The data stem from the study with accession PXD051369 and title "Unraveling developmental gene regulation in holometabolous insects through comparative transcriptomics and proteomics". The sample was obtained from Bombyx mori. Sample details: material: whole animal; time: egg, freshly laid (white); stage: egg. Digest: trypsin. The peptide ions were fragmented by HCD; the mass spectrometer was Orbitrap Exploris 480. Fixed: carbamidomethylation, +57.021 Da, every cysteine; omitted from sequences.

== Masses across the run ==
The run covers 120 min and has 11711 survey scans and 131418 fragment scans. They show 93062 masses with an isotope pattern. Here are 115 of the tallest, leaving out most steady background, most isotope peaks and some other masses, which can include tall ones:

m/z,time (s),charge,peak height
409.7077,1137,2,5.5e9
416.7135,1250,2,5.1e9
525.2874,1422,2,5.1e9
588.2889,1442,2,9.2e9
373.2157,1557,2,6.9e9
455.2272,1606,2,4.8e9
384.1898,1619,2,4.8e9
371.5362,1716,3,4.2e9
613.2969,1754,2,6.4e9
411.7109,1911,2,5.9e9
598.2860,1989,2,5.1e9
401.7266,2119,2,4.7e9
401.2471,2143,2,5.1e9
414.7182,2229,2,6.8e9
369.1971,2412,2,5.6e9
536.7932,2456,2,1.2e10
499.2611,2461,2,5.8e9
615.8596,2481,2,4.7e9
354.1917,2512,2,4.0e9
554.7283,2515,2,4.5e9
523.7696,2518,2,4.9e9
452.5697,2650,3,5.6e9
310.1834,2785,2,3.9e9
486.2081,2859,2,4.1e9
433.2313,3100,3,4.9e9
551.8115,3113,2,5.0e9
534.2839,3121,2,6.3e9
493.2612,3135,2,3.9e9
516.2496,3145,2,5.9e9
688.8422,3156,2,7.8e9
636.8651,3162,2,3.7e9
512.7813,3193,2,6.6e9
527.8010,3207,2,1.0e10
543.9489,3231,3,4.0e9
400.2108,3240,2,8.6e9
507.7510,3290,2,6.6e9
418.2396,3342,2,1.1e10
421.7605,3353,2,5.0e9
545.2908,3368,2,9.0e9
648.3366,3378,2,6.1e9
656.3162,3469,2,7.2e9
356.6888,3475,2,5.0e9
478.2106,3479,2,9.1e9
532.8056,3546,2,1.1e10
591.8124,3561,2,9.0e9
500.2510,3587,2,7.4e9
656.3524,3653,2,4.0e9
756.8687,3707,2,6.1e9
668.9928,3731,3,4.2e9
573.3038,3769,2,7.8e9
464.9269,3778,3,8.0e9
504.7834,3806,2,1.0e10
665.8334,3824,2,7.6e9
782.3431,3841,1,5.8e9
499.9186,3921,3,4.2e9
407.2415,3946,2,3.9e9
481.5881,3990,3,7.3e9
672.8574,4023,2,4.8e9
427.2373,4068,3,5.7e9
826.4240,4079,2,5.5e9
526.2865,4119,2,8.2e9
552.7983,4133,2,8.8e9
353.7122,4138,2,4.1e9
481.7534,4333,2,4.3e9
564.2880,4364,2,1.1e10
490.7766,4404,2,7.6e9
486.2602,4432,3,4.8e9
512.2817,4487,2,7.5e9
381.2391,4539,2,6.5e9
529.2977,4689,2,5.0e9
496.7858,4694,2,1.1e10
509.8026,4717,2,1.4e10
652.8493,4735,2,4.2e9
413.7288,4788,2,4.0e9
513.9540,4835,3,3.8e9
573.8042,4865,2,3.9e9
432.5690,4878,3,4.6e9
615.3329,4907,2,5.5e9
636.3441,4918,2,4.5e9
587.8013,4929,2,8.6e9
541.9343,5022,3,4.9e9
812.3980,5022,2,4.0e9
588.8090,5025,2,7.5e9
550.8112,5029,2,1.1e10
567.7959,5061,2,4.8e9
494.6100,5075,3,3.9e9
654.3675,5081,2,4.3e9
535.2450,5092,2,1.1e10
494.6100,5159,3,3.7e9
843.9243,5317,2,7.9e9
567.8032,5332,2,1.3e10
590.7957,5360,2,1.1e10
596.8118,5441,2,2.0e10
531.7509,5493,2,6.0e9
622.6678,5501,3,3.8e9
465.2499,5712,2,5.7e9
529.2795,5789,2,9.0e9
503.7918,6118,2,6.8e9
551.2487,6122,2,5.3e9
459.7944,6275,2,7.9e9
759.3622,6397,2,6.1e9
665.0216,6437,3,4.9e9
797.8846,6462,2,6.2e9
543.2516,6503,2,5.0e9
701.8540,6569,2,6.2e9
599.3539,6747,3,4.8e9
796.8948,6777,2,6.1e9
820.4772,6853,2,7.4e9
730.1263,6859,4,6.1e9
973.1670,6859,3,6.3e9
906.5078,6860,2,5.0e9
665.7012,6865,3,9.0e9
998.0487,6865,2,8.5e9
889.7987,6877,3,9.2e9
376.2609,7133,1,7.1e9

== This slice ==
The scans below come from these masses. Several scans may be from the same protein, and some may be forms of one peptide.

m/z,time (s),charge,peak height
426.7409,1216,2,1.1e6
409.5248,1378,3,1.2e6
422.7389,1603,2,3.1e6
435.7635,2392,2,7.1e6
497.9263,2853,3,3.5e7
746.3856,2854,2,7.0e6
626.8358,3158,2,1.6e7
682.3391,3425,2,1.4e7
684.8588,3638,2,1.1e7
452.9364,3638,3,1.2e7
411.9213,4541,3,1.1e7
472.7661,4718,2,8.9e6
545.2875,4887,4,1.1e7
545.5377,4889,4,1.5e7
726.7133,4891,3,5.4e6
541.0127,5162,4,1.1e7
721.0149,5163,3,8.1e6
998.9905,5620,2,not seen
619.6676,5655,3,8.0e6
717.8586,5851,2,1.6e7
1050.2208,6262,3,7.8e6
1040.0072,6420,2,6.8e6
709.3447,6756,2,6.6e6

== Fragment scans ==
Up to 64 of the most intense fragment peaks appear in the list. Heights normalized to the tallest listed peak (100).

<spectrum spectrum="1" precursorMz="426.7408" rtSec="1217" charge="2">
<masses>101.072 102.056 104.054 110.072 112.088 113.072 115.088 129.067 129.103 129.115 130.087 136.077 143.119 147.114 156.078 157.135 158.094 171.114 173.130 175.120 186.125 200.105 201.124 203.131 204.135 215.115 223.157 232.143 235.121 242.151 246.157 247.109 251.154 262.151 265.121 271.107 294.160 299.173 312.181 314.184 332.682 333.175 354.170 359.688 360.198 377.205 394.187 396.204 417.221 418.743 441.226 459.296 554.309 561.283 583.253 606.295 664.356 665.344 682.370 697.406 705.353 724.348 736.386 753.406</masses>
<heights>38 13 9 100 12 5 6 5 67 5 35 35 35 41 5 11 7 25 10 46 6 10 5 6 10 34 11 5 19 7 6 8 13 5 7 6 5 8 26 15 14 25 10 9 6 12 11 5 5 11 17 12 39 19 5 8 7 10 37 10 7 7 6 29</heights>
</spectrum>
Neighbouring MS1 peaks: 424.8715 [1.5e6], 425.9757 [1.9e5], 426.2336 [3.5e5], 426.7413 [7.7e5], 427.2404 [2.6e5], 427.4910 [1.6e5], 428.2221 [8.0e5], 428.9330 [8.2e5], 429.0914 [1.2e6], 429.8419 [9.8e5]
Matches:
1) VAQLEHR, probability 0.99
Source protein: Dynactin subunit 2 (101735731, A0A8R1WKY0)
Fragment assignments: 101.072 Imm-Q; 102.056 Imm-E; 110.072 Imm-H; 112.088 Imm-R-NH3; 129.115 Imm-R; 143.119 a2; 158.094 y1-NH3; 171.114 b2; 175.120 y1; 200.105 int. AQ; 242.151 int. QL; 299.173 b3; 312.181 y2; 332.682 y5-H2O(2+); 333.175 y5-NH3(2+); 377.205 y6(2+); 441.226 y3; 554.309 y4; 664.356 y5-H2O; 665.344 y5-NH3; 682.370 y5; 736.386 y6-NH3; 753.406 y6

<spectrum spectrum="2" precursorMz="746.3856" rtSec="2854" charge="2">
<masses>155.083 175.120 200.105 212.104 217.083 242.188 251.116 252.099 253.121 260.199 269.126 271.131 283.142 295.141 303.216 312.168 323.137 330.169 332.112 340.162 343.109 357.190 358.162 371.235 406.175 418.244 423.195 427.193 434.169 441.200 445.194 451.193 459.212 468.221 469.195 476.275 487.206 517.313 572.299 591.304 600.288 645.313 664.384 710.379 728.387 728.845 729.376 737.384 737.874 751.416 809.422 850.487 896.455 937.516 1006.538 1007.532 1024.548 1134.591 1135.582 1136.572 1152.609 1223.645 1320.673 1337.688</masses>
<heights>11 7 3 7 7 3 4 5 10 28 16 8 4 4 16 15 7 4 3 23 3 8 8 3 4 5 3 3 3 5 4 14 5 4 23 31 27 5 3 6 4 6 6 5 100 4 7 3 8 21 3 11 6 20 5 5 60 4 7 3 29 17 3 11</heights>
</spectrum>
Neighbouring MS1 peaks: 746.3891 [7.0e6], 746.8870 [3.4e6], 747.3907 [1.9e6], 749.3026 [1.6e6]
Matches:
1) GPNAQSSVSFVDRK, probability 0.99
Source protein: Yellow-f (A0A0S1NHV8)
Fragment assignments: 155.083 b2; 200.105 int. AQ; 212.104 int. PN; 251.116 b3-H2O; 252.099 b3-NH3; 269.126 b3; 283.142 int. PNA; 303.216 y2; 312.168 a4; 323.137 b4-NH3; 340.162 b4; 418.244 y3; 451.193 b5-NH3; 468.221 b5; 517.313 y4; 664.384 y5; 737.384 precursor-H2O(2+); 737.874 precursor-NH3(2+); 751.416 y6; 850.487 y7; 937.516 y8; 1006.538 y9-H2O; 1007.532 y9-H2O iso1; 1024.548 y9; 1134.591 y10-H2O; 1135.582 y10-NH3; 1152.609 y10; 1223.645 y11; 1320.673 y12-NH3; 1337.688 y12

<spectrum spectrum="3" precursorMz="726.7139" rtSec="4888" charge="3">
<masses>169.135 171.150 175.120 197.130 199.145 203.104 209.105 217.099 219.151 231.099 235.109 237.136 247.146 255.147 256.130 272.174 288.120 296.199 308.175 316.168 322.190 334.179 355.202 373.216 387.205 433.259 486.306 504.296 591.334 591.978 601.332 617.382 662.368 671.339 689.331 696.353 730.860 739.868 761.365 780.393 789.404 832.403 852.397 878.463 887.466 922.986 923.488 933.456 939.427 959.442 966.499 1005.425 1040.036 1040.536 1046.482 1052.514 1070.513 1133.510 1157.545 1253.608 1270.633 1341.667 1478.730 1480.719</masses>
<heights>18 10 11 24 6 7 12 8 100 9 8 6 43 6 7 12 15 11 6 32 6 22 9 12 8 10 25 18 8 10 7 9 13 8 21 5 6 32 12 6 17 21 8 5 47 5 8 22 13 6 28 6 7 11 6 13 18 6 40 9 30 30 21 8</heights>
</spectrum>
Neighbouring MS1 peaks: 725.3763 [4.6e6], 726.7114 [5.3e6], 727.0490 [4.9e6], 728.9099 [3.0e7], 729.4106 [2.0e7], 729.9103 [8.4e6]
Matches:
1) VFSAPVVHAISHTACDITPR, probability 0.99
Source protein: Yellow-f (A0A0S1NHV8)
Fragment assignments: 169.135 int. PV-CO; 171.150 int. VV-CO; 175.120 y1; 197.130 int. PV; 199.145 int. VV; 209.105 int. HA; 217.099 int. FS-H2O; 219.151 a2; 235.109 int. FS; 237.136 int. VH; 247.146 b2; 255.147 y2-NH3; 256.130 int. SAP; 272.174 y2; 296.199 int. PVV; 308.175 int. VHA; 316.168 b3-H2O; 322.190 int. HAI; 334.179 b3; 355.202 int. SAPV; 387.205 b4-H2O; 433.259 int. PVVH; 486.306 y4; 504.296 int. PVVHA; 601.332 b6; 617.382 int. PVVHAI; 671.339 y12(2+); 730.860 y13-H2O(2+); 739.868 y13(2+); 761.365 y6; 780.393 b15-H2O(2+); 789.404 b15(2+); 832.403 y7; 878.463 y16-H2O(2+); 887.466 y16(2+); 922.986 y17(2+); 923.488 y17(2+) iso1; 933.456 y8; 966.499 y18(2+); 1040.036 y19(2+); 1040.536 y19(2+) iso1; 1052.514 y9-H2O; 1070.513 y9; 1157.545 y10; 1253.608 y11-NH3; 1270.633 y11; 1341.667 y12; 1478.730 y13
Probably co-isolated: TEGLLSYPEVCGK, 2+, precursor 726.86. Ions: 231.099 b2; 288.120 b3; 689.331 y6; 852.397 y7; 939.427 y8

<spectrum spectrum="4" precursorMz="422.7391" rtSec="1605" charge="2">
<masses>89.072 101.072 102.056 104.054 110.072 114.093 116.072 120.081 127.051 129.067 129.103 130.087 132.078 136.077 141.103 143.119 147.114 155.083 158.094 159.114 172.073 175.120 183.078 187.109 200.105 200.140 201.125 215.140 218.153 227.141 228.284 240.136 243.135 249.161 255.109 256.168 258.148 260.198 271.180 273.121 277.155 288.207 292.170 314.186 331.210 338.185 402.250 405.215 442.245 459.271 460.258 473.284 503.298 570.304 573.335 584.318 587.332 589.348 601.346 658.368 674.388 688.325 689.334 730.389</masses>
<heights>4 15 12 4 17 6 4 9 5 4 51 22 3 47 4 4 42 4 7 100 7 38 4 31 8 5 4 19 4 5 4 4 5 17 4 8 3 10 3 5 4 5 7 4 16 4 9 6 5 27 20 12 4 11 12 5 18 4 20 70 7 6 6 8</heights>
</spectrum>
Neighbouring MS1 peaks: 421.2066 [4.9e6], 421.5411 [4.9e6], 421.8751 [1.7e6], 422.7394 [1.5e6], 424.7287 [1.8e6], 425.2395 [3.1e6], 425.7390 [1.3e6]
Matches:
1) LEQAAGVR via the M+1 peak, probability 0.90
Source protein: Dynactin subunit 2 (101735731, A0A8R1WKY0)
Fragment assignments: 101.072 Imm-Q; 102.056 Imm-E; 158.094 y1-NH3; 175.120 y1; 215.140 a2; 243.135 b2; 314.186 y3-NH3; 331.210 y3; 402.250 y4; 473.284 y5; 584.318 y6-NH3; 601.346 y6; 730.389 y7

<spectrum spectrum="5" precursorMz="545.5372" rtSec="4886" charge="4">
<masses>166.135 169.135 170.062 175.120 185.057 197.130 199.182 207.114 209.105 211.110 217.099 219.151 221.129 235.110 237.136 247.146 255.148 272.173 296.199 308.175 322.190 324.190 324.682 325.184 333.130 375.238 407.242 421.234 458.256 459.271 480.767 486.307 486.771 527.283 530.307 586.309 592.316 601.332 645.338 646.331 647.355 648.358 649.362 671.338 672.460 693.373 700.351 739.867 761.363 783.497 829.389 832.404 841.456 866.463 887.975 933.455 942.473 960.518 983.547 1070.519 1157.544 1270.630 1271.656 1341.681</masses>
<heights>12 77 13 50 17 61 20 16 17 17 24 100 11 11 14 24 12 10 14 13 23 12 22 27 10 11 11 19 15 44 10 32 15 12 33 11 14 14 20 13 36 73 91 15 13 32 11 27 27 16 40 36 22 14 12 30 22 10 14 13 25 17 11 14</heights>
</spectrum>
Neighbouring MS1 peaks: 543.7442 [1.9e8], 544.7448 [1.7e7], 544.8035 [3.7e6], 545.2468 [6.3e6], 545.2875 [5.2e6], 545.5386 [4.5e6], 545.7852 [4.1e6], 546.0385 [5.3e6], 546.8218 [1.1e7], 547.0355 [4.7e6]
Matches:
1) VFSAPVVHAISHTACDITPR via the M+1 peak, probability 0.99
Source protein: Yellow-f (A0A0S1NHV8)
Fragment assignments: 175.120 y1; 219.151 a2; 247.146 b2; 255.148 y2-NH3; 272.173 y2; 296.199 int. PVV; 308.175 int. VHA; 322.190 int. HAI; 407.242 int. VVHA; 486.307 y4; 671.338 y12(2+); 739.867 y13(2+); 761.363 y6; 832.404 y7; 933.455 y8; 1070.519 y9; 1157.544 y10; 1270.630 y11

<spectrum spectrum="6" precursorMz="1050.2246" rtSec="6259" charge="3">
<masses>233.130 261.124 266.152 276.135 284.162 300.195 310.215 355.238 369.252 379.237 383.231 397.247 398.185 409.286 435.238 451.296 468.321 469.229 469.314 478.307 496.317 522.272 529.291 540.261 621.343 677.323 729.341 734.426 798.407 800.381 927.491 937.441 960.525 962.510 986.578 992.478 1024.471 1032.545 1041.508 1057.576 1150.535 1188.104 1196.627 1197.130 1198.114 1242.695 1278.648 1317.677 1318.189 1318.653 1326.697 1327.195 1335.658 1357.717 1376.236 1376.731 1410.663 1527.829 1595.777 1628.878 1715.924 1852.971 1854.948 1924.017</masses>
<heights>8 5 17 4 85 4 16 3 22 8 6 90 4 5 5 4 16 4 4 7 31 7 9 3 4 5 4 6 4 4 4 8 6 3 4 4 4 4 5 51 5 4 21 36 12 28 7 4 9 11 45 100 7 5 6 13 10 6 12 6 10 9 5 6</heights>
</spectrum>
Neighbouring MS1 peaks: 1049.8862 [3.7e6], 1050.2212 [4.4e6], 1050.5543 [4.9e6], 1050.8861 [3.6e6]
Matches:
1) SPVLVPYPNWAAHSTGLDGKPPEIVSPYR via the M+1 peak, probability 0.99
Source protein: Yellow-f (A0A0S1NHV8)
Fragment assignments: 233.130 int. PY-CO; 261.124 int. PY; 266.152 b3-H2O; 284.162 b3; 300.195 int. IVS; 310.215 int. PVL; 369.252 a4; 379.237 b4-H2O; 397.247 b4; 398.185 int. PNW; 409.286 int. PVLV; 435.238 y3; 468.321 a5; 478.307 b5-H2O; 496.317 b5; 522.272 y4; 529.291 y9(2+); 540.261 int. PNWAA; 621.343 y5; 677.323 int. PNWAAH; 729.341 int. PYPNWA; 734.426 y6; 960.525 y8; 962.510 y18(2+); 1057.576 y9; 1188.104 y22-NH3(2+); 1196.627 y22(2+); 1197.130 y22(2+) iso1; 1242.695 y11; 1317.677 y24-H2O(2+); 1318.189 y24-H2O(2+) iso1; 1357.717 y12; 1527.829 y14; 1628.878 y15; 1715.924 y16; 1852.971 y17; 1924.017 y18

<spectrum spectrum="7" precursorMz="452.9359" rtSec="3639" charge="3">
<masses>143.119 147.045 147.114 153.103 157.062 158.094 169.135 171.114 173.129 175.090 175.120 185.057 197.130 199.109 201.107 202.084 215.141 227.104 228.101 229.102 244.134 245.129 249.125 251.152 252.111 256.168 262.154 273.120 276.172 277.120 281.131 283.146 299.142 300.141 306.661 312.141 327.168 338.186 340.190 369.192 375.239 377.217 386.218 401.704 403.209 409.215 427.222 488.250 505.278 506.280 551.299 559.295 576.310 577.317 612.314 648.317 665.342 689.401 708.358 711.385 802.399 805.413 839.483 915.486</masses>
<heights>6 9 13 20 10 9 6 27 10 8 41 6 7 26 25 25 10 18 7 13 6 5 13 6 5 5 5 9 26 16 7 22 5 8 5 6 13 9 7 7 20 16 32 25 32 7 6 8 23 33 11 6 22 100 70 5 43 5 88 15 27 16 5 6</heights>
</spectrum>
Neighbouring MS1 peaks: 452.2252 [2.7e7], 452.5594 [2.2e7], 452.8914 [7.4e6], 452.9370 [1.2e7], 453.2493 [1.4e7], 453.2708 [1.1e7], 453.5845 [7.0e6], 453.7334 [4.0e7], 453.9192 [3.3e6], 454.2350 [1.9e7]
Matches:
1) LKPEISLAQTTR, probability 0.90
Source protein: Dynactin subunit 2 (101735731, A0A8R1WKY0)
Fragment assignments: 158.094 y1-NH3; 175.120 y1; 244.134 y4-H2O(2+); 276.172 y2; 340.190 y9(3+); 377.217 y3; 488.250 y4-NH3; 505.278 y4; 576.310 y5; 689.401 y6
Probably co-isolated: TPMAMLSR, 2+, precursor 453.73. Ions: 199.109 b2; 262.154 y2; 375.239 y3; 506.280 y4; 577.317 y5; 708.358 y6; 805.413 y7

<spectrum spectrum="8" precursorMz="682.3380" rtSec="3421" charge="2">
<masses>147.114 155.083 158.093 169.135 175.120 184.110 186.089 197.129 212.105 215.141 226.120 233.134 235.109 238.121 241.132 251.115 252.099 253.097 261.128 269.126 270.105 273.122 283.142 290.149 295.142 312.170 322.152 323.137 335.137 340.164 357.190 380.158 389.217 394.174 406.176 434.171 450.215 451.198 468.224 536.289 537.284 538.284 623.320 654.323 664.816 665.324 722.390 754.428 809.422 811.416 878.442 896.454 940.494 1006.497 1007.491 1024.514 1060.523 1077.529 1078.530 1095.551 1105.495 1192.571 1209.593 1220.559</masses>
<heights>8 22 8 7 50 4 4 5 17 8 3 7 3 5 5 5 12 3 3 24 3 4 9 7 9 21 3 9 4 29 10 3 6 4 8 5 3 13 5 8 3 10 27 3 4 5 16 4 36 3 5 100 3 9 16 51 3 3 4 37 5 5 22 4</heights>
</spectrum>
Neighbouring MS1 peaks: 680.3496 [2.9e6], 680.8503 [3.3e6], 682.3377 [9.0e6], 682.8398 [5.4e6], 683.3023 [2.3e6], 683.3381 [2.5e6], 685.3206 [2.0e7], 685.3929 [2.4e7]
Against scan 2, the neutral mass is about 128.10 Da lighter. Shared peaks include scan 2's b2, b3, b4 and b5. Moved by the same mass: scan 2's y2 to 175.120 (y1 here), y3 to 290.149 (y2 here), y4 to 389.217 (y3 here), y5 to 536.289 (y4 here), y6 to 623.320 (y5 here).
Matches:
1) GPNAQSSVSFVDR, probability 0.99
Source protein: Yellow-f (A0A0S1NHV8)
Fragment assignments: 155.083 b2; 158.093 y1-NH3; 175.120 y1; 184.110 int. PN-CO; 186.089 int. NA; 212.105 int. PN; 235.109 int. SF; 241.132 a3; 251.115 b3-H2O; 252.099 b3-NH3; 269.126 b3; 273.122 y2-NH3; 283.142 int. PNA; 290.149 y2; 312.170 a4; 322.152 b4-H2O; 323.137 b4-NH3; 340.164 b4; 389.217 y3; 450.215 b5-H2O; 451.198 b5-NH3; 468.224 b5; 536.289 y4; 623.320 y5; 722.390 y6; 809.422 y7; 878.442 y8-H2O; 896.454 y8; 1006.497 y9-H2O; 1007.491 y9-NH3; 1024.514 y9; 1078.530 y10-NH3; 1095.551 y10; 1192.571 y11-NH3; 1209.593 y11

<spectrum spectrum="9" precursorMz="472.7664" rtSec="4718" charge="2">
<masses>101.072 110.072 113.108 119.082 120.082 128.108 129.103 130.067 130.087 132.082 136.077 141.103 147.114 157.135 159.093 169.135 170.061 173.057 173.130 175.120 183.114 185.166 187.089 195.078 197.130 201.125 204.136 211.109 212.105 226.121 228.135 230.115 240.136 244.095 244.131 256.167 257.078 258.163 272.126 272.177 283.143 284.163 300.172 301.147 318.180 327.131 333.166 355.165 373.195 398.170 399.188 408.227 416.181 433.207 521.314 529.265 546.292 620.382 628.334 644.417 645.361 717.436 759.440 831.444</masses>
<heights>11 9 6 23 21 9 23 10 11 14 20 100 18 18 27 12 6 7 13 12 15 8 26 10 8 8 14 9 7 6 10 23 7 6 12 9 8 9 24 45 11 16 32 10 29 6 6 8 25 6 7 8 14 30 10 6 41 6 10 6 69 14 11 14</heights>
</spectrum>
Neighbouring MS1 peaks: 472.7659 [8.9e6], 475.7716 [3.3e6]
Matches:
1) LWVLDNGK, probability 0.99
Source protein: Yellow-f (A0A0S1NHV8)
Fragment assignments: 129.103 y1-H2O; 130.087 y1-NH3; 147.114 y1; 159.093 Imm-W; 204.136 y2; 272.177 a2; 300.172 b2; 318.180 y3; 416.181 y4-NH3; 433.207 y4; 529.265 y5-NH3; 546.292 y5; 628.334 y6-NH3; 645.361 y6; 831.444 y7
Probably co-isolated: LNPVINFK, 2+, precursor 472.78. Ions: 228.135 b2; 408.227 y3; 521.314 y4; 620.382 y5; 717.436 y6

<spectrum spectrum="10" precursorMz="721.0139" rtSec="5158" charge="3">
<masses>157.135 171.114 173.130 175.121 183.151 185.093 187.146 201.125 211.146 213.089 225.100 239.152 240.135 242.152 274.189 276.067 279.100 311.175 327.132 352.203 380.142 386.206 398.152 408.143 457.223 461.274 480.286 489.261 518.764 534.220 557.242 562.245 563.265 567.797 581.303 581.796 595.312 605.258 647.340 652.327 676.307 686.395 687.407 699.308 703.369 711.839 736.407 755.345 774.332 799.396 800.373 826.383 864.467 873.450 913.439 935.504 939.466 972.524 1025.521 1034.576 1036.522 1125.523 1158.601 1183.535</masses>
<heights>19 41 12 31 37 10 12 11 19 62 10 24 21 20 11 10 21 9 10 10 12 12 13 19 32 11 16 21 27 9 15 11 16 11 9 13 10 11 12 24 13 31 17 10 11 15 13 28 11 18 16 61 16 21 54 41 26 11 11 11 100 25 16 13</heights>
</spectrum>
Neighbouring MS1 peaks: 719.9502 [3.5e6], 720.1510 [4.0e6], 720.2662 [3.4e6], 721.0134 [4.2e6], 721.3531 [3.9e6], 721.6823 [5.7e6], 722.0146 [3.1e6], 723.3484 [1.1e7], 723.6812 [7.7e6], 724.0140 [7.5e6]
Matches:
1) ITHHYFNPDPLACDFSVK, probability 0.99
Source protein: Yellow-f (A0A0S1NHV8)
Fragment assignments: 187.146 a2; 327.132 int. NPD; 352.203 b3; 457.223 b7(2+); 480.286 y4; 489.261 b4; 518.764 y9(2+); 557.242 int. PLACD; 562.245 int. HYFN; 563.265 b9(2+); 595.312 y5; 652.327 b5; 755.345 y6; 799.396 b6; 826.383 y7; 913.439 b7; 939.466 y8; 1036.522 y9; 1125.523 b9
Probably co-isolated: YDEVAQTLEFAR, 2+, precursor 721.35. Ions: 175.121 y1; 279.100 b2; 408.143 b3; 736.407 y6; 864.467 y7; 935.504 y8; 1034.576 y9

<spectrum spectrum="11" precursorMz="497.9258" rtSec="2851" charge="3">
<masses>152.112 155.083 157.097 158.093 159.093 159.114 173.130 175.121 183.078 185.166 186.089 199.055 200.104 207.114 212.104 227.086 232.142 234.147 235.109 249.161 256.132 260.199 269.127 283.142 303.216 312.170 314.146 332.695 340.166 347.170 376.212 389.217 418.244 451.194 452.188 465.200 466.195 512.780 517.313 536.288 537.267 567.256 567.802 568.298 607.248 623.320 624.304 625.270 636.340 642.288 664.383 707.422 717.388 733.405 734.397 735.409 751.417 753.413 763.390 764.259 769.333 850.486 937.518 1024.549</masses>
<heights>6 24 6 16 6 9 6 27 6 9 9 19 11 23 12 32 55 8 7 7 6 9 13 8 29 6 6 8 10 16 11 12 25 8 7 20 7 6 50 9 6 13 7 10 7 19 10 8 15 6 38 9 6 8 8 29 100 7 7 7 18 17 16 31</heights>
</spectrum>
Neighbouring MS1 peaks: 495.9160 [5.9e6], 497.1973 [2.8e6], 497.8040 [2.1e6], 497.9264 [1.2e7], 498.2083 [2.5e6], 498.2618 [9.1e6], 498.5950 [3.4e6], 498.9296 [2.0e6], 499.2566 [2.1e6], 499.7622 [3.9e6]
The same neutral mass as scan 2, at another charge and at about the same time. The peaks in common include that scan's y2, y3, y4, y5, y6, y7, y8 and y9.
Matches:
1) GPNAQSSVSFVDRK, probability 0.99
Source protein: Yellow-f (A0A0S1NHV8)
Fragment assignments: 152.112 y2(2+); 155.083 b2; 158.093 int. NA-CO; 186.089 int. NA; 200.104 int. AQ; 207.114 int. SF-CO; 212.104 int. PN; 235.109 int. SF; 269.127 b3; 283.142 int. PNA; 303.216 y2; 312.170 a4; 314.146 int. NAQ; 332.695 y5(2+); 340.166 b4; 376.212 y6(2+); 418.244 y3; 451.194 b5-NH3; 512.780 y9(2+); 517.313 y4; 567.802 y10-H2O(2+); 568.298 y10-NH3(2+); 642.288 b7; 664.383 y5; 733.405 y6-H2O; 751.417 y6; 850.486 y7; 937.518 y8; 1024.549 y9

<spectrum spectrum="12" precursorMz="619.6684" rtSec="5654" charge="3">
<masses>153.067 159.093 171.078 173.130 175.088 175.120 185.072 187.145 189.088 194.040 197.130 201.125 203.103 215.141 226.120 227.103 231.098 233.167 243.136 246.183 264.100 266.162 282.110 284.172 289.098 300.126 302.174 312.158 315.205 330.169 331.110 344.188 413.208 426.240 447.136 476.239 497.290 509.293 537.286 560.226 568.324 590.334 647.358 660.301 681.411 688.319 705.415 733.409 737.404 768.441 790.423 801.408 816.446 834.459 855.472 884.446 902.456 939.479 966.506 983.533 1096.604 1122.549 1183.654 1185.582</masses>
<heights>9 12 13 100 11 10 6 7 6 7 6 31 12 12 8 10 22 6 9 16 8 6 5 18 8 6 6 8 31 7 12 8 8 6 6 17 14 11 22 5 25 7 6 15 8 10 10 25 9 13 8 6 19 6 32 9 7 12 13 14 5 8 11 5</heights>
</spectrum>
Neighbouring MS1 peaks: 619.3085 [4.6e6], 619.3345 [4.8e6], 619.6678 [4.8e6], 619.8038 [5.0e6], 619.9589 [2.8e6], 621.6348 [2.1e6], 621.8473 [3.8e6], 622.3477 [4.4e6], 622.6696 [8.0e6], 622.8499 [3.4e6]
Matches:
1) SLTELESLQSSIAGGVHK via the M+1 peak, probability 0.99
Source protein: Dynactin subunit 2 (101735731, A0A8R1WKY0)
Fragment assignments: 173.130 a2; 201.125 b2; 266.162 y2-H2O; 284.172 y2; 302.174 b3; 312.158 int. LES-H2O; 330.169 int. LES; 413.208 b4-H2O; 497.290 y5; 568.324 y6; 681.411 y7; 768.441 y8; 855.472 y9; 966.506 y10-NH3; 983.533 y10; 1096.604 y11; 1183.654 y12

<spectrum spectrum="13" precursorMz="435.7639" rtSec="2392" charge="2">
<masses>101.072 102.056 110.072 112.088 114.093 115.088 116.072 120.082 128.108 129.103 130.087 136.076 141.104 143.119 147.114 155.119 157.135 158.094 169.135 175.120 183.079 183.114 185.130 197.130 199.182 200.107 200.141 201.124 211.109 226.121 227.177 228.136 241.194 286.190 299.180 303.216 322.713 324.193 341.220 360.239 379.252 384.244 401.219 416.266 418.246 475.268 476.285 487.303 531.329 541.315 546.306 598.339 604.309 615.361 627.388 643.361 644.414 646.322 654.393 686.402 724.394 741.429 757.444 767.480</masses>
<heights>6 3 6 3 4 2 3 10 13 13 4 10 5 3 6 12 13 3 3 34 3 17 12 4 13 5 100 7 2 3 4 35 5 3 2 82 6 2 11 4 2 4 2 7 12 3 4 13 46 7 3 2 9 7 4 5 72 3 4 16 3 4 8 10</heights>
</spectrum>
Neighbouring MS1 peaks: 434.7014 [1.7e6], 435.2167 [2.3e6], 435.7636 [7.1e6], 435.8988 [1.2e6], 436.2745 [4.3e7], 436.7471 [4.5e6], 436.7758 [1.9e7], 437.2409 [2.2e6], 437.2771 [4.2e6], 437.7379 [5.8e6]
Matches:
1) LAAQAGALR, probability 0.99
Source protein: Dynactin subunit 2 (101735731, A0A8R1WKY0)
Fragment assignments: 101.072 Imm-Q; 112.088 Imm-R-NH3; 157.135 a2; 158.094 y1-NH3; 175.120 y1; 185.130 b2; 416.266 y4; 487.303 y5; 598.339 y6-NH3; 615.361 y6; 686.402 y7; 757.444 y8

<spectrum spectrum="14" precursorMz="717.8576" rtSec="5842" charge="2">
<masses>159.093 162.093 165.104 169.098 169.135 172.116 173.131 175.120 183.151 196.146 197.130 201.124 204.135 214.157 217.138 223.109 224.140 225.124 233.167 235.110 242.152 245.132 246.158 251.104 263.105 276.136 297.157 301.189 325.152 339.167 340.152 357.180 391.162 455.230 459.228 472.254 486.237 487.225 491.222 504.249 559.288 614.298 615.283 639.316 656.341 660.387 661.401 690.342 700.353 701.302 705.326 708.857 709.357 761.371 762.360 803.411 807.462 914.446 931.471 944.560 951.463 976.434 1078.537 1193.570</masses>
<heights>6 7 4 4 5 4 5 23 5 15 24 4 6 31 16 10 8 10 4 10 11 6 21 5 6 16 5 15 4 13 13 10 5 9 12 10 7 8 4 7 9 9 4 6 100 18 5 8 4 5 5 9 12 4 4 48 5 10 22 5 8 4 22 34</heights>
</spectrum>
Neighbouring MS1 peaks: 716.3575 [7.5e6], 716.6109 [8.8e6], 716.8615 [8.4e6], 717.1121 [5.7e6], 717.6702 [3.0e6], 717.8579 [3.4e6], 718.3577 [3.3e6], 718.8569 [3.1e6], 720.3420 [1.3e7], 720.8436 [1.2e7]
Matches:
1) QLDFQFPSPEAR, probability 0.99
Source protein: Yellow-f (A0A0S1NHV8)
Fragment assignments: 175.120 y1; 214.157 a2; 224.140 b2-H2O; 225.124 b2-NH3; 235.110 int. DF-CO; 242.152 b2; 245.132 int. FP; 246.158 y2; 263.105 int. DF; 276.136 int. FQ; 339.167 b3-H2O; 340.152 b3-NH3; 357.180 b3; 391.162 int. DFQ; 455.230 y4-NH3; 472.254 y4; 486.237 b4-H2O; 487.225 b4-NH3; 504.249 b4; 559.288 y5; 614.298 b5-H2O; 615.283 b5-NH3; 639.316 y6-NH3; 656.341 y6; 708.857 precursor-H2O(2+); 709.357 precursor-H2O(2+) iso1; 761.371 b6-H2O; 803.411 y7; 914.446 y8-NH3; 931.471 y8; 1078.537 y9; 1193.570 y10

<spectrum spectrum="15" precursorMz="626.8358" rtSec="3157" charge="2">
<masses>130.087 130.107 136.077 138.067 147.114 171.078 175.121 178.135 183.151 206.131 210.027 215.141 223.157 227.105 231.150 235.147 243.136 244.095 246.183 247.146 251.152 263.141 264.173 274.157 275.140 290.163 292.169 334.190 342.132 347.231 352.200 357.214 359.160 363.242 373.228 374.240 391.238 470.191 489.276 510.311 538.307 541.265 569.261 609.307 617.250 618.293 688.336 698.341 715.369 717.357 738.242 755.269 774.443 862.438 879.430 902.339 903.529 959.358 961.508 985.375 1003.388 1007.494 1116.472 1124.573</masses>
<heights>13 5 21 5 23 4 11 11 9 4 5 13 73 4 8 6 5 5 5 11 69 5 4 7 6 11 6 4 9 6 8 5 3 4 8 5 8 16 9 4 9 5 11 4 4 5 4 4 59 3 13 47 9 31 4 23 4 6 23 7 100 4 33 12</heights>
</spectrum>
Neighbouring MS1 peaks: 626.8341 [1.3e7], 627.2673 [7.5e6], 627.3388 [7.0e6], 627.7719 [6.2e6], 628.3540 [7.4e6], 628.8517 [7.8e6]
Matches:
1) KYVFPEDQVK, probability 0.99
Source protein: Yellow-f (A0A0S1NHV8)
Fragment assignments: 130.087 y1-NH3; 136.077 Imm-Y; 147.114 y1; 246.183 y2; 264.173 a2; 274.157 b2-H2O; 275.140 b2-NH3; 292.169 b2; 342.132 int. PED; 357.214 y3-NH3; 363.242 a3; 373.228 b3-H2O; 374.240 y3; 391.238 b3; 470.191 int. PEDQ; 489.276 y4; 510.311 a4; 538.307 b4; 569.261 int. PEDQV; 698.341 y6-NH3; 715.369 y6; 862.438 y7; 879.430 b7; 961.508 y8; 1007.494 b8; 1124.573 y9

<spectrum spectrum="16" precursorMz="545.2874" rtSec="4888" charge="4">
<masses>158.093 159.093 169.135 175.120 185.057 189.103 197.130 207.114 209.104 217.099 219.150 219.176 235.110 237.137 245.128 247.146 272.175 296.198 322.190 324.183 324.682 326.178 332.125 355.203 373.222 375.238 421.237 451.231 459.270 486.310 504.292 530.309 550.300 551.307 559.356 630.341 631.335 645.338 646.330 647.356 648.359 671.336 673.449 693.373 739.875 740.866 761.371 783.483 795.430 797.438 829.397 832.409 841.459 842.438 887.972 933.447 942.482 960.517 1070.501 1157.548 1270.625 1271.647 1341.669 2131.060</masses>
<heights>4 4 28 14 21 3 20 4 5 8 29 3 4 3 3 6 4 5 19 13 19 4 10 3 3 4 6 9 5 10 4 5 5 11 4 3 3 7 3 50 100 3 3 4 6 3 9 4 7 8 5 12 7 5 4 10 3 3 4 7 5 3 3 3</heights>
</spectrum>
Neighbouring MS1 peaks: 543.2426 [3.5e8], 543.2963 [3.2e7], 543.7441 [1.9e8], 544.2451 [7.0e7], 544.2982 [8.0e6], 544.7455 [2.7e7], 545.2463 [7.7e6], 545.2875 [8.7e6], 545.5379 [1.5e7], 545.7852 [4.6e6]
The same neutral mass as scan 3, at another charge and at about the same time. The peaks in common include scan 3's y7, y8, y9, y10, y11, y12, y12(2+) and y13(2+).
Matches:
1) VFSAPVVHAISHTACDITPR, probability 0.99
Source protein: Yellow-f (A0A0S1NHV8)
Fragment assignments: 158.093 y1-NH3; 175.120 y1; 219.150 a2; 247.146 b2; 272.175 y2; 296.198 int. PVV; 322.190 int. HAI; 355.203 y3-H2O; 373.222 y3; 486.310 y4; 671.336 y12(2+); 739.875 y13(2+); 761.371 y6; 832.409 y7; 933.447 y8; 1070.501 y9; 1157.548 y10; 1270.625 y11; 1341.669 y12

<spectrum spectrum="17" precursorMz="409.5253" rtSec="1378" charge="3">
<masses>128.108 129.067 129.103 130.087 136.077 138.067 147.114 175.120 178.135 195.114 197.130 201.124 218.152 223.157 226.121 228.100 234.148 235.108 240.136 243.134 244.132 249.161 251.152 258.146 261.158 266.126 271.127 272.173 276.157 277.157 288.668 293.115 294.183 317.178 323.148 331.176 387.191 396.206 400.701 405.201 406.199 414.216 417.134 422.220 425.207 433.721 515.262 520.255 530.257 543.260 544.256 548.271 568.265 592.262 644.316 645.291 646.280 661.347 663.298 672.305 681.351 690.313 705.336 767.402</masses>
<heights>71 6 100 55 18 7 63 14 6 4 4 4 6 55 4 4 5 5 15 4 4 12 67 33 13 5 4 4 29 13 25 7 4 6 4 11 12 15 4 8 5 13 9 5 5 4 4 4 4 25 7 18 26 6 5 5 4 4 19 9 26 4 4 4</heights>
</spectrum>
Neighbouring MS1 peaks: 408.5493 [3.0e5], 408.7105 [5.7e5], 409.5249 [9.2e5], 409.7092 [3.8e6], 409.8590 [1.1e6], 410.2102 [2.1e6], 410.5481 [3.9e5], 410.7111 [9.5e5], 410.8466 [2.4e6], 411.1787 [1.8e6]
Matches:
1) AGDSEKEEFSK, probability 0.90
Source protein: Dynactin subunit 2 (101735731, A0A8R1WKY0)
Fragment assignments: 129.067 b2; 129.103 y1-H2O; 130.087 y1-NH3; 147.114 y1; 234.148 y2; 767.402 y6

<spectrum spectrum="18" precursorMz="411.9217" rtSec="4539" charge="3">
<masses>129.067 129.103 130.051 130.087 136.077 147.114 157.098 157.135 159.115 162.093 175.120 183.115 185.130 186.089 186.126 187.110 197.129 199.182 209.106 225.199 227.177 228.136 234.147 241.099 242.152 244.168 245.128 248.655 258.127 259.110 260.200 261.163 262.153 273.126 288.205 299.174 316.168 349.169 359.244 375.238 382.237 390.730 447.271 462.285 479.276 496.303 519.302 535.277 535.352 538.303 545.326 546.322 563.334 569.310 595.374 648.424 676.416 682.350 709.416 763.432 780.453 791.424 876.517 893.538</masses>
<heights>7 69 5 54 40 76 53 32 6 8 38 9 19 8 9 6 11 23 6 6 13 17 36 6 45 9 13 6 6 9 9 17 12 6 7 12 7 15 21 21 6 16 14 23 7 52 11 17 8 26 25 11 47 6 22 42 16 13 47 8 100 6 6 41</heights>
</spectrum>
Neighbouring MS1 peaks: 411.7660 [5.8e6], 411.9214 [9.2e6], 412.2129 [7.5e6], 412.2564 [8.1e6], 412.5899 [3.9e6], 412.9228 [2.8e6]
Matches:
1) VGALLANVHALR, probability 0.99
Source protein: Dynactin subunit 2 (101735731, A0A8R1WKY0)
Fragment assignments: 129.103 a2; 157.098 b2; 175.120 y1; 228.136 b3; 242.152 int. GAL; 248.655 y4(2+); 288.205 y2; 299.174 int. LAN; 359.244 y3; 390.730 y7(2+); 447.271 y8(2+); 479.276 y4-NH3; 496.303 y4; 595.374 y5; 709.416 y6; 763.432 y7-NH3; 780.453 y7; 876.517 y8-NH3; 893.538 y8

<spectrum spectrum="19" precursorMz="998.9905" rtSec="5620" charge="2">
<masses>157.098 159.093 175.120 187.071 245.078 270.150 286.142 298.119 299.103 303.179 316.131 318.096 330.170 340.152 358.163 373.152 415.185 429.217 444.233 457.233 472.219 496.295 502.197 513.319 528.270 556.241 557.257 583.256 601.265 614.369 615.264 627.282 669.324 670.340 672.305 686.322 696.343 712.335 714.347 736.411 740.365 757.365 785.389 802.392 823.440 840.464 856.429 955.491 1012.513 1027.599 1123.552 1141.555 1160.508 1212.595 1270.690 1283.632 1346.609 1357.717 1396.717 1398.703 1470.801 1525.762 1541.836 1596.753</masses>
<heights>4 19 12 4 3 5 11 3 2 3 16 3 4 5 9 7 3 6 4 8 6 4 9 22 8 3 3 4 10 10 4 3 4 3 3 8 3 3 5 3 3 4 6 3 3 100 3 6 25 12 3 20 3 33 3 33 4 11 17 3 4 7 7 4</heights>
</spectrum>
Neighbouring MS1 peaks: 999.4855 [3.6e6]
Matches:
1) VGEWELAAEGDPETPLQR, probability 0.99
Source protein: Dynactin subunit 2 (101735731, A0A8R1WKY0)
Fragment assignments: 157.098 b2; 159.093 Imm-W; 175.120 y1; 187.071 int. GE; 286.142 b3; 298.119 int. EW-H2O; 303.179 y2; 316.131 int. EW; 373.152 int. GEW; 429.217 int. WEL; 472.219 b4; 496.295 y4-NH3; 502.197 int. GEWE; 513.319 y4; 583.256 b5-H2O; 601.265 b5; 614.369 y5; 696.343 b6-H2O; 714.347 b6; 785.389 b7; 823.440 y7-NH3; 840.464 y7; 856.429 b8; 955.491 y8; 1012.513 y9; 1123.552 y10-H2O; 1141.555 y10; 1212.595 y11; 1283.632 y12; 1396.717 y13; 1525.762 y14

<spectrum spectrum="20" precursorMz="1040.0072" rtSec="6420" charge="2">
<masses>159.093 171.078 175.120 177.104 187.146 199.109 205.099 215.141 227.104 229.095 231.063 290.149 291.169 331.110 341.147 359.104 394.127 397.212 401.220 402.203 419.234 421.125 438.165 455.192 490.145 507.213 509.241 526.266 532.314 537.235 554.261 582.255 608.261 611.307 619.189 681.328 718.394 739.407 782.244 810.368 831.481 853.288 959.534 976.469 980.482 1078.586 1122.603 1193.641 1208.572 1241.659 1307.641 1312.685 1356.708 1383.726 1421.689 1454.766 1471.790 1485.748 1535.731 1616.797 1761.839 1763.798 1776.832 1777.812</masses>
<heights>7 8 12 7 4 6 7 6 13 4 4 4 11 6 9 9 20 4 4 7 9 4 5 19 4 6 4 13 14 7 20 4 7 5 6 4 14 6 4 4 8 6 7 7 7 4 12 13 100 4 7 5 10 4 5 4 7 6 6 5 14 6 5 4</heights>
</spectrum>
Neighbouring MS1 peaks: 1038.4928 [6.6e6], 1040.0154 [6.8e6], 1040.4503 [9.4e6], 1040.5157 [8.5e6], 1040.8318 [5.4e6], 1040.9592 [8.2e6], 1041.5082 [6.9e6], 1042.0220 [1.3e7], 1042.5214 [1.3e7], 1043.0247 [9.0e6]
Matches:
1) GFIPENNVPMGLEVYEDR, probability 0.99
Source protein: Yellow-f (A0A0S1NHV8)
Fragment assignments: 175.120 y1; 177.104 a2; 205.099 b2; 290.149 y2; 341.147 int. PEN; 455.192 int. PENN; 507.213 int. VYED; 526.266 b5-H2O; 554.261 int. PENNV; 582.255 y4; 681.328 y5; 810.368 y6; 980.482 y8; 1208.572 y10; 1307.641 y11; 1421.689 y12; 1535.731 y13; 1761.839 y15

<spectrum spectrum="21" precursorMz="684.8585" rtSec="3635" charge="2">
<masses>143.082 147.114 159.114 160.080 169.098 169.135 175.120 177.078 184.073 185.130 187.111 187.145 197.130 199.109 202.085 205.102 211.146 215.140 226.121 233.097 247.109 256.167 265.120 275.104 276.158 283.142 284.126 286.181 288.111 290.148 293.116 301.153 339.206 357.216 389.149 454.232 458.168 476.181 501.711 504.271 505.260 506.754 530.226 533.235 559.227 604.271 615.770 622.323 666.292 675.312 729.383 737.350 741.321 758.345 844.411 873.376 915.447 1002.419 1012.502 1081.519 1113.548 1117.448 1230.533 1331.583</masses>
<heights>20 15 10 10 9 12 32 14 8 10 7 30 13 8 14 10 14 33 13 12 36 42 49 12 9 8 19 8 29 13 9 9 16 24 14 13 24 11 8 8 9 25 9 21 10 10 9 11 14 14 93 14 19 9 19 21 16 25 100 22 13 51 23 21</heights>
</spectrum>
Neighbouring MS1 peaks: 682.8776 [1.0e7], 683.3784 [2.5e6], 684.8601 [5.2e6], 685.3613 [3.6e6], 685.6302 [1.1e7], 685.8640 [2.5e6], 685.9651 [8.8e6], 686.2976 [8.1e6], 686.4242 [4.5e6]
Matches:
1) AALTPADPQLDEK, probability 0.99
Source protein: Dynactin subunit 2 (101735731, A0A8R1WKY0)
Fragment assignments: 143.082 b2; 147.114 y1; 256.167 b3; 276.158 y2; 284.126 int. PAD; 339.206 b4-H2O; 357.216 b4; 454.232 int. DPQL; 504.271 y4; 506.754 y9(2+); 622.323 b7-H2O; 729.383 y6; 844.411 y7; 915.447 y8; 1012.502 y9; 1113.548 y10

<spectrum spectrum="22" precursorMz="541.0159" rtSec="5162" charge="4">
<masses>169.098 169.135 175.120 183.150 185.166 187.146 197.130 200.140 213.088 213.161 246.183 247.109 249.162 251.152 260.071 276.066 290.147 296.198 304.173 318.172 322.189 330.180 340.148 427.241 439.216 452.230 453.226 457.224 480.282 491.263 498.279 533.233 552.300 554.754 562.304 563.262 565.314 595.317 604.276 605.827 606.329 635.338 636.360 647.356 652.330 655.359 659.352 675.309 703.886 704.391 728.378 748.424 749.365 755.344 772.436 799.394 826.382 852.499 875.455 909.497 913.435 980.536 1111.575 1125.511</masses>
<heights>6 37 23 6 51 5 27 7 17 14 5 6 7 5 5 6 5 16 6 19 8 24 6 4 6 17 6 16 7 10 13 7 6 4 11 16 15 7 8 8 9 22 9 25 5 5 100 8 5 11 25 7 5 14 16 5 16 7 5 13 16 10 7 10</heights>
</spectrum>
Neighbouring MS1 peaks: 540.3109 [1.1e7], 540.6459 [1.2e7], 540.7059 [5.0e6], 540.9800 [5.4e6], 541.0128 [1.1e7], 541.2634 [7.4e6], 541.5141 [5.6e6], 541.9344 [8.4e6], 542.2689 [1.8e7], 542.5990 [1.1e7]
The same neutral mass as scan 10, at another charge and at about the same time. The peaks in common include that scan's b7, b7(2+), b9, b9(2+), y4, y5, y6 and y7.
Matches:
1) ITHHYFNPDPLACDFSVK, probability 0.90
Source protein: Yellow-f (A0A0S1NHV8)
Fragment assignments: 187.146 a2; 197.130 b2-H2O; 246.183 y2; 457.224 b7(2+); 480.282 y4; 554.754 b9-NH3(2+); 563.262 b9(2+); 595.317 y5; 652.330 b5; 755.344 y6; 799.394 b6; 826.382 y7; 913.435 b7; 1125.511 b9

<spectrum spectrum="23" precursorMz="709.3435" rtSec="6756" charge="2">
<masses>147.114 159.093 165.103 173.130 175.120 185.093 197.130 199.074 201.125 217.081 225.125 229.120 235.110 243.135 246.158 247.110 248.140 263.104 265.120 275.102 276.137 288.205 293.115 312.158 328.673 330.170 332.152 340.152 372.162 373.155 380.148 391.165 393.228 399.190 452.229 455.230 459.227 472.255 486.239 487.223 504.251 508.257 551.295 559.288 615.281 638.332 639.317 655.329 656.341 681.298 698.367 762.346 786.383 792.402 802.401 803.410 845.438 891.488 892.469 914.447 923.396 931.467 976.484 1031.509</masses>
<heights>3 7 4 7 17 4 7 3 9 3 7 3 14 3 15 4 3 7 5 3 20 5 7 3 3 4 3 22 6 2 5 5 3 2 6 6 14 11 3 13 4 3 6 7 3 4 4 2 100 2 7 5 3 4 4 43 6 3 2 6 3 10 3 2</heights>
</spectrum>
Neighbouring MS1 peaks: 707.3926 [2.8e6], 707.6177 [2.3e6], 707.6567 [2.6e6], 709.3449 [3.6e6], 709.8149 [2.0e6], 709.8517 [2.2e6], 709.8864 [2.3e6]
Relative to scan 14, this peptide measures about 17.03 Da lighter. The peaks in common include that scan's y1, y2, y4, y5, y6, y7 and y8. Moved by the same mass: scan 14's b2 to 225.125, b3 to 340.152, b4 to 487.223.
Matches:
1) [Gln->pyro-Glu]-QLDFQFPSPEAR, probability 0.99
Source protein: Yellow-f (A0A0S1NHV8)
Fragment assignments: 175.120 y1; 185.093 int. PS; 197.130 a2; 201.125 int. LD-CO; 225.125 b2; 229.120 int. LD; 235.110 int. DF-CO; 246.158 y2; 248.140 int. FQ-CO; 263.104 int. DF; 276.137 int. FQ; 312.158 a3; 328.673 y6(2+); 340.152 b3; 391.165 int. DFQ; 455.230 y4-NH3; 459.227 a4; 472.255 y4; 487.223 b4; 504.251 int. LDFQ; 559.288 y5; 615.281 b5; 638.332 y6-H2O; 639.317 y6-NH3; 656.341 y6; 762.346 b6; 786.383 y7-NH3; 803.410 y7; 914.447 y8-NH3; 931.467 y8

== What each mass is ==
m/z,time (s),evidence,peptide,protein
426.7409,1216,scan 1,VAQLEHR,Dynactin subunit 2 (A0A8R1WKY0)
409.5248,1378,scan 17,AGDSEKEEFSK,Dynactin subunit 2 (A0A8R1WKY0)
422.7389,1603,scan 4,LEQAAGVR via the M+1 peak,Dynactin subunit 2 (A0A8R1WKY0)
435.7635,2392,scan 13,LAAQAGALR,Dynactin subunit 2 (A0A8R1WKY0)
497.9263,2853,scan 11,GPNAQSSVSFVDRK,Yellow-f (A0A0S1NHV8)
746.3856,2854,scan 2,GPNAQSSVSFVDRK,Yellow-f (A0A0S1NHV8)
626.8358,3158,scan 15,KYVFPEDQVK,Yellow-f (A0A0S1NHV8)
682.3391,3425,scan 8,GPNAQSSVSFVDR,Yellow-f (A0A0S1NHV8)
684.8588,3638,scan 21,AALTPADPQLDEK,Dynactin subunit 2 (A0A8R1WKY0)
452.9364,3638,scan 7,LKPEISLAQTTR,Dynactin subunit 2 (A0A8R1WKY0)
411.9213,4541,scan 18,VGALLANVHALR,Dynactin subunit 2 (A0A8R1WKY0)
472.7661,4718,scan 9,LWVLDNGK,Yellow-f (A0A0S1NHV8)
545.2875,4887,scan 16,VFSAPVVHAISHTACDITPR,Yellow-f (A0A0S1NHV8)
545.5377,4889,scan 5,VFSAPVVHAISHTACDITPR via the M+1 peak,Yellow-f (A0A0S1NHV8)
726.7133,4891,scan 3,VFSAPVVHAISHTACDITPR,Yellow-f (A0A0S1NHV8)
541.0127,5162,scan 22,ITHHYFNPDPLACDFSVK,Yellow-f (A0A0S1NHV8)
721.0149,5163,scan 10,ITHHYFNPDPLACDFSVK,Yellow-f (A0A0S1NHV8)
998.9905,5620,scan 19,VGEWELAAEGDPETPLQR,Dynactin subunit 2 (A0A8R1WKY0)
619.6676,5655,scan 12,SLTELESLQSSIAGGVHK via the M+1 peak,Dynactin subunit 2 (A0A8R1WKY0)
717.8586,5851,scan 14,QLDFQFPSPEAR,Yellow-f (A0A0S1NHV8)
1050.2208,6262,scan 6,SPVLVPYPNWAAHSTGLDGKPPEIVSPYR via the M+1 peak,Yellow-f (A0A0S1NHV8)
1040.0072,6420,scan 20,GFIPENNVPMGLEVYEDR,Yellow-f (A0A0S1NHV8)
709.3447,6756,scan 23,[Gln->pyro-Glu]-QLDFQFPSPEAR,Yellow-f (A0A0S1NHV8)

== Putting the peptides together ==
- Scans 1, 4, 7, 12, 13, 17, 18, 19 and 21: 9 peptides of Dynactin subunit 2 (101735731, A0A8R1WKY0). These scans cover residues 81-98, 120-130, 182-200, 204-211, 235-243, 254-278 and 317-334 of its 371 residues.
- Scans 2, 3, 5, 6, 8, 9, 10, 11, 14, 15, 16, 20, 22 and 23: 9 peptides of Yellow-f (A0A0S1NHV8). These scans cover residues 30-41, 49-66, 94-122, 131-138, 166-175, 218-235, 299-312 and 389-408 of its 456 residues.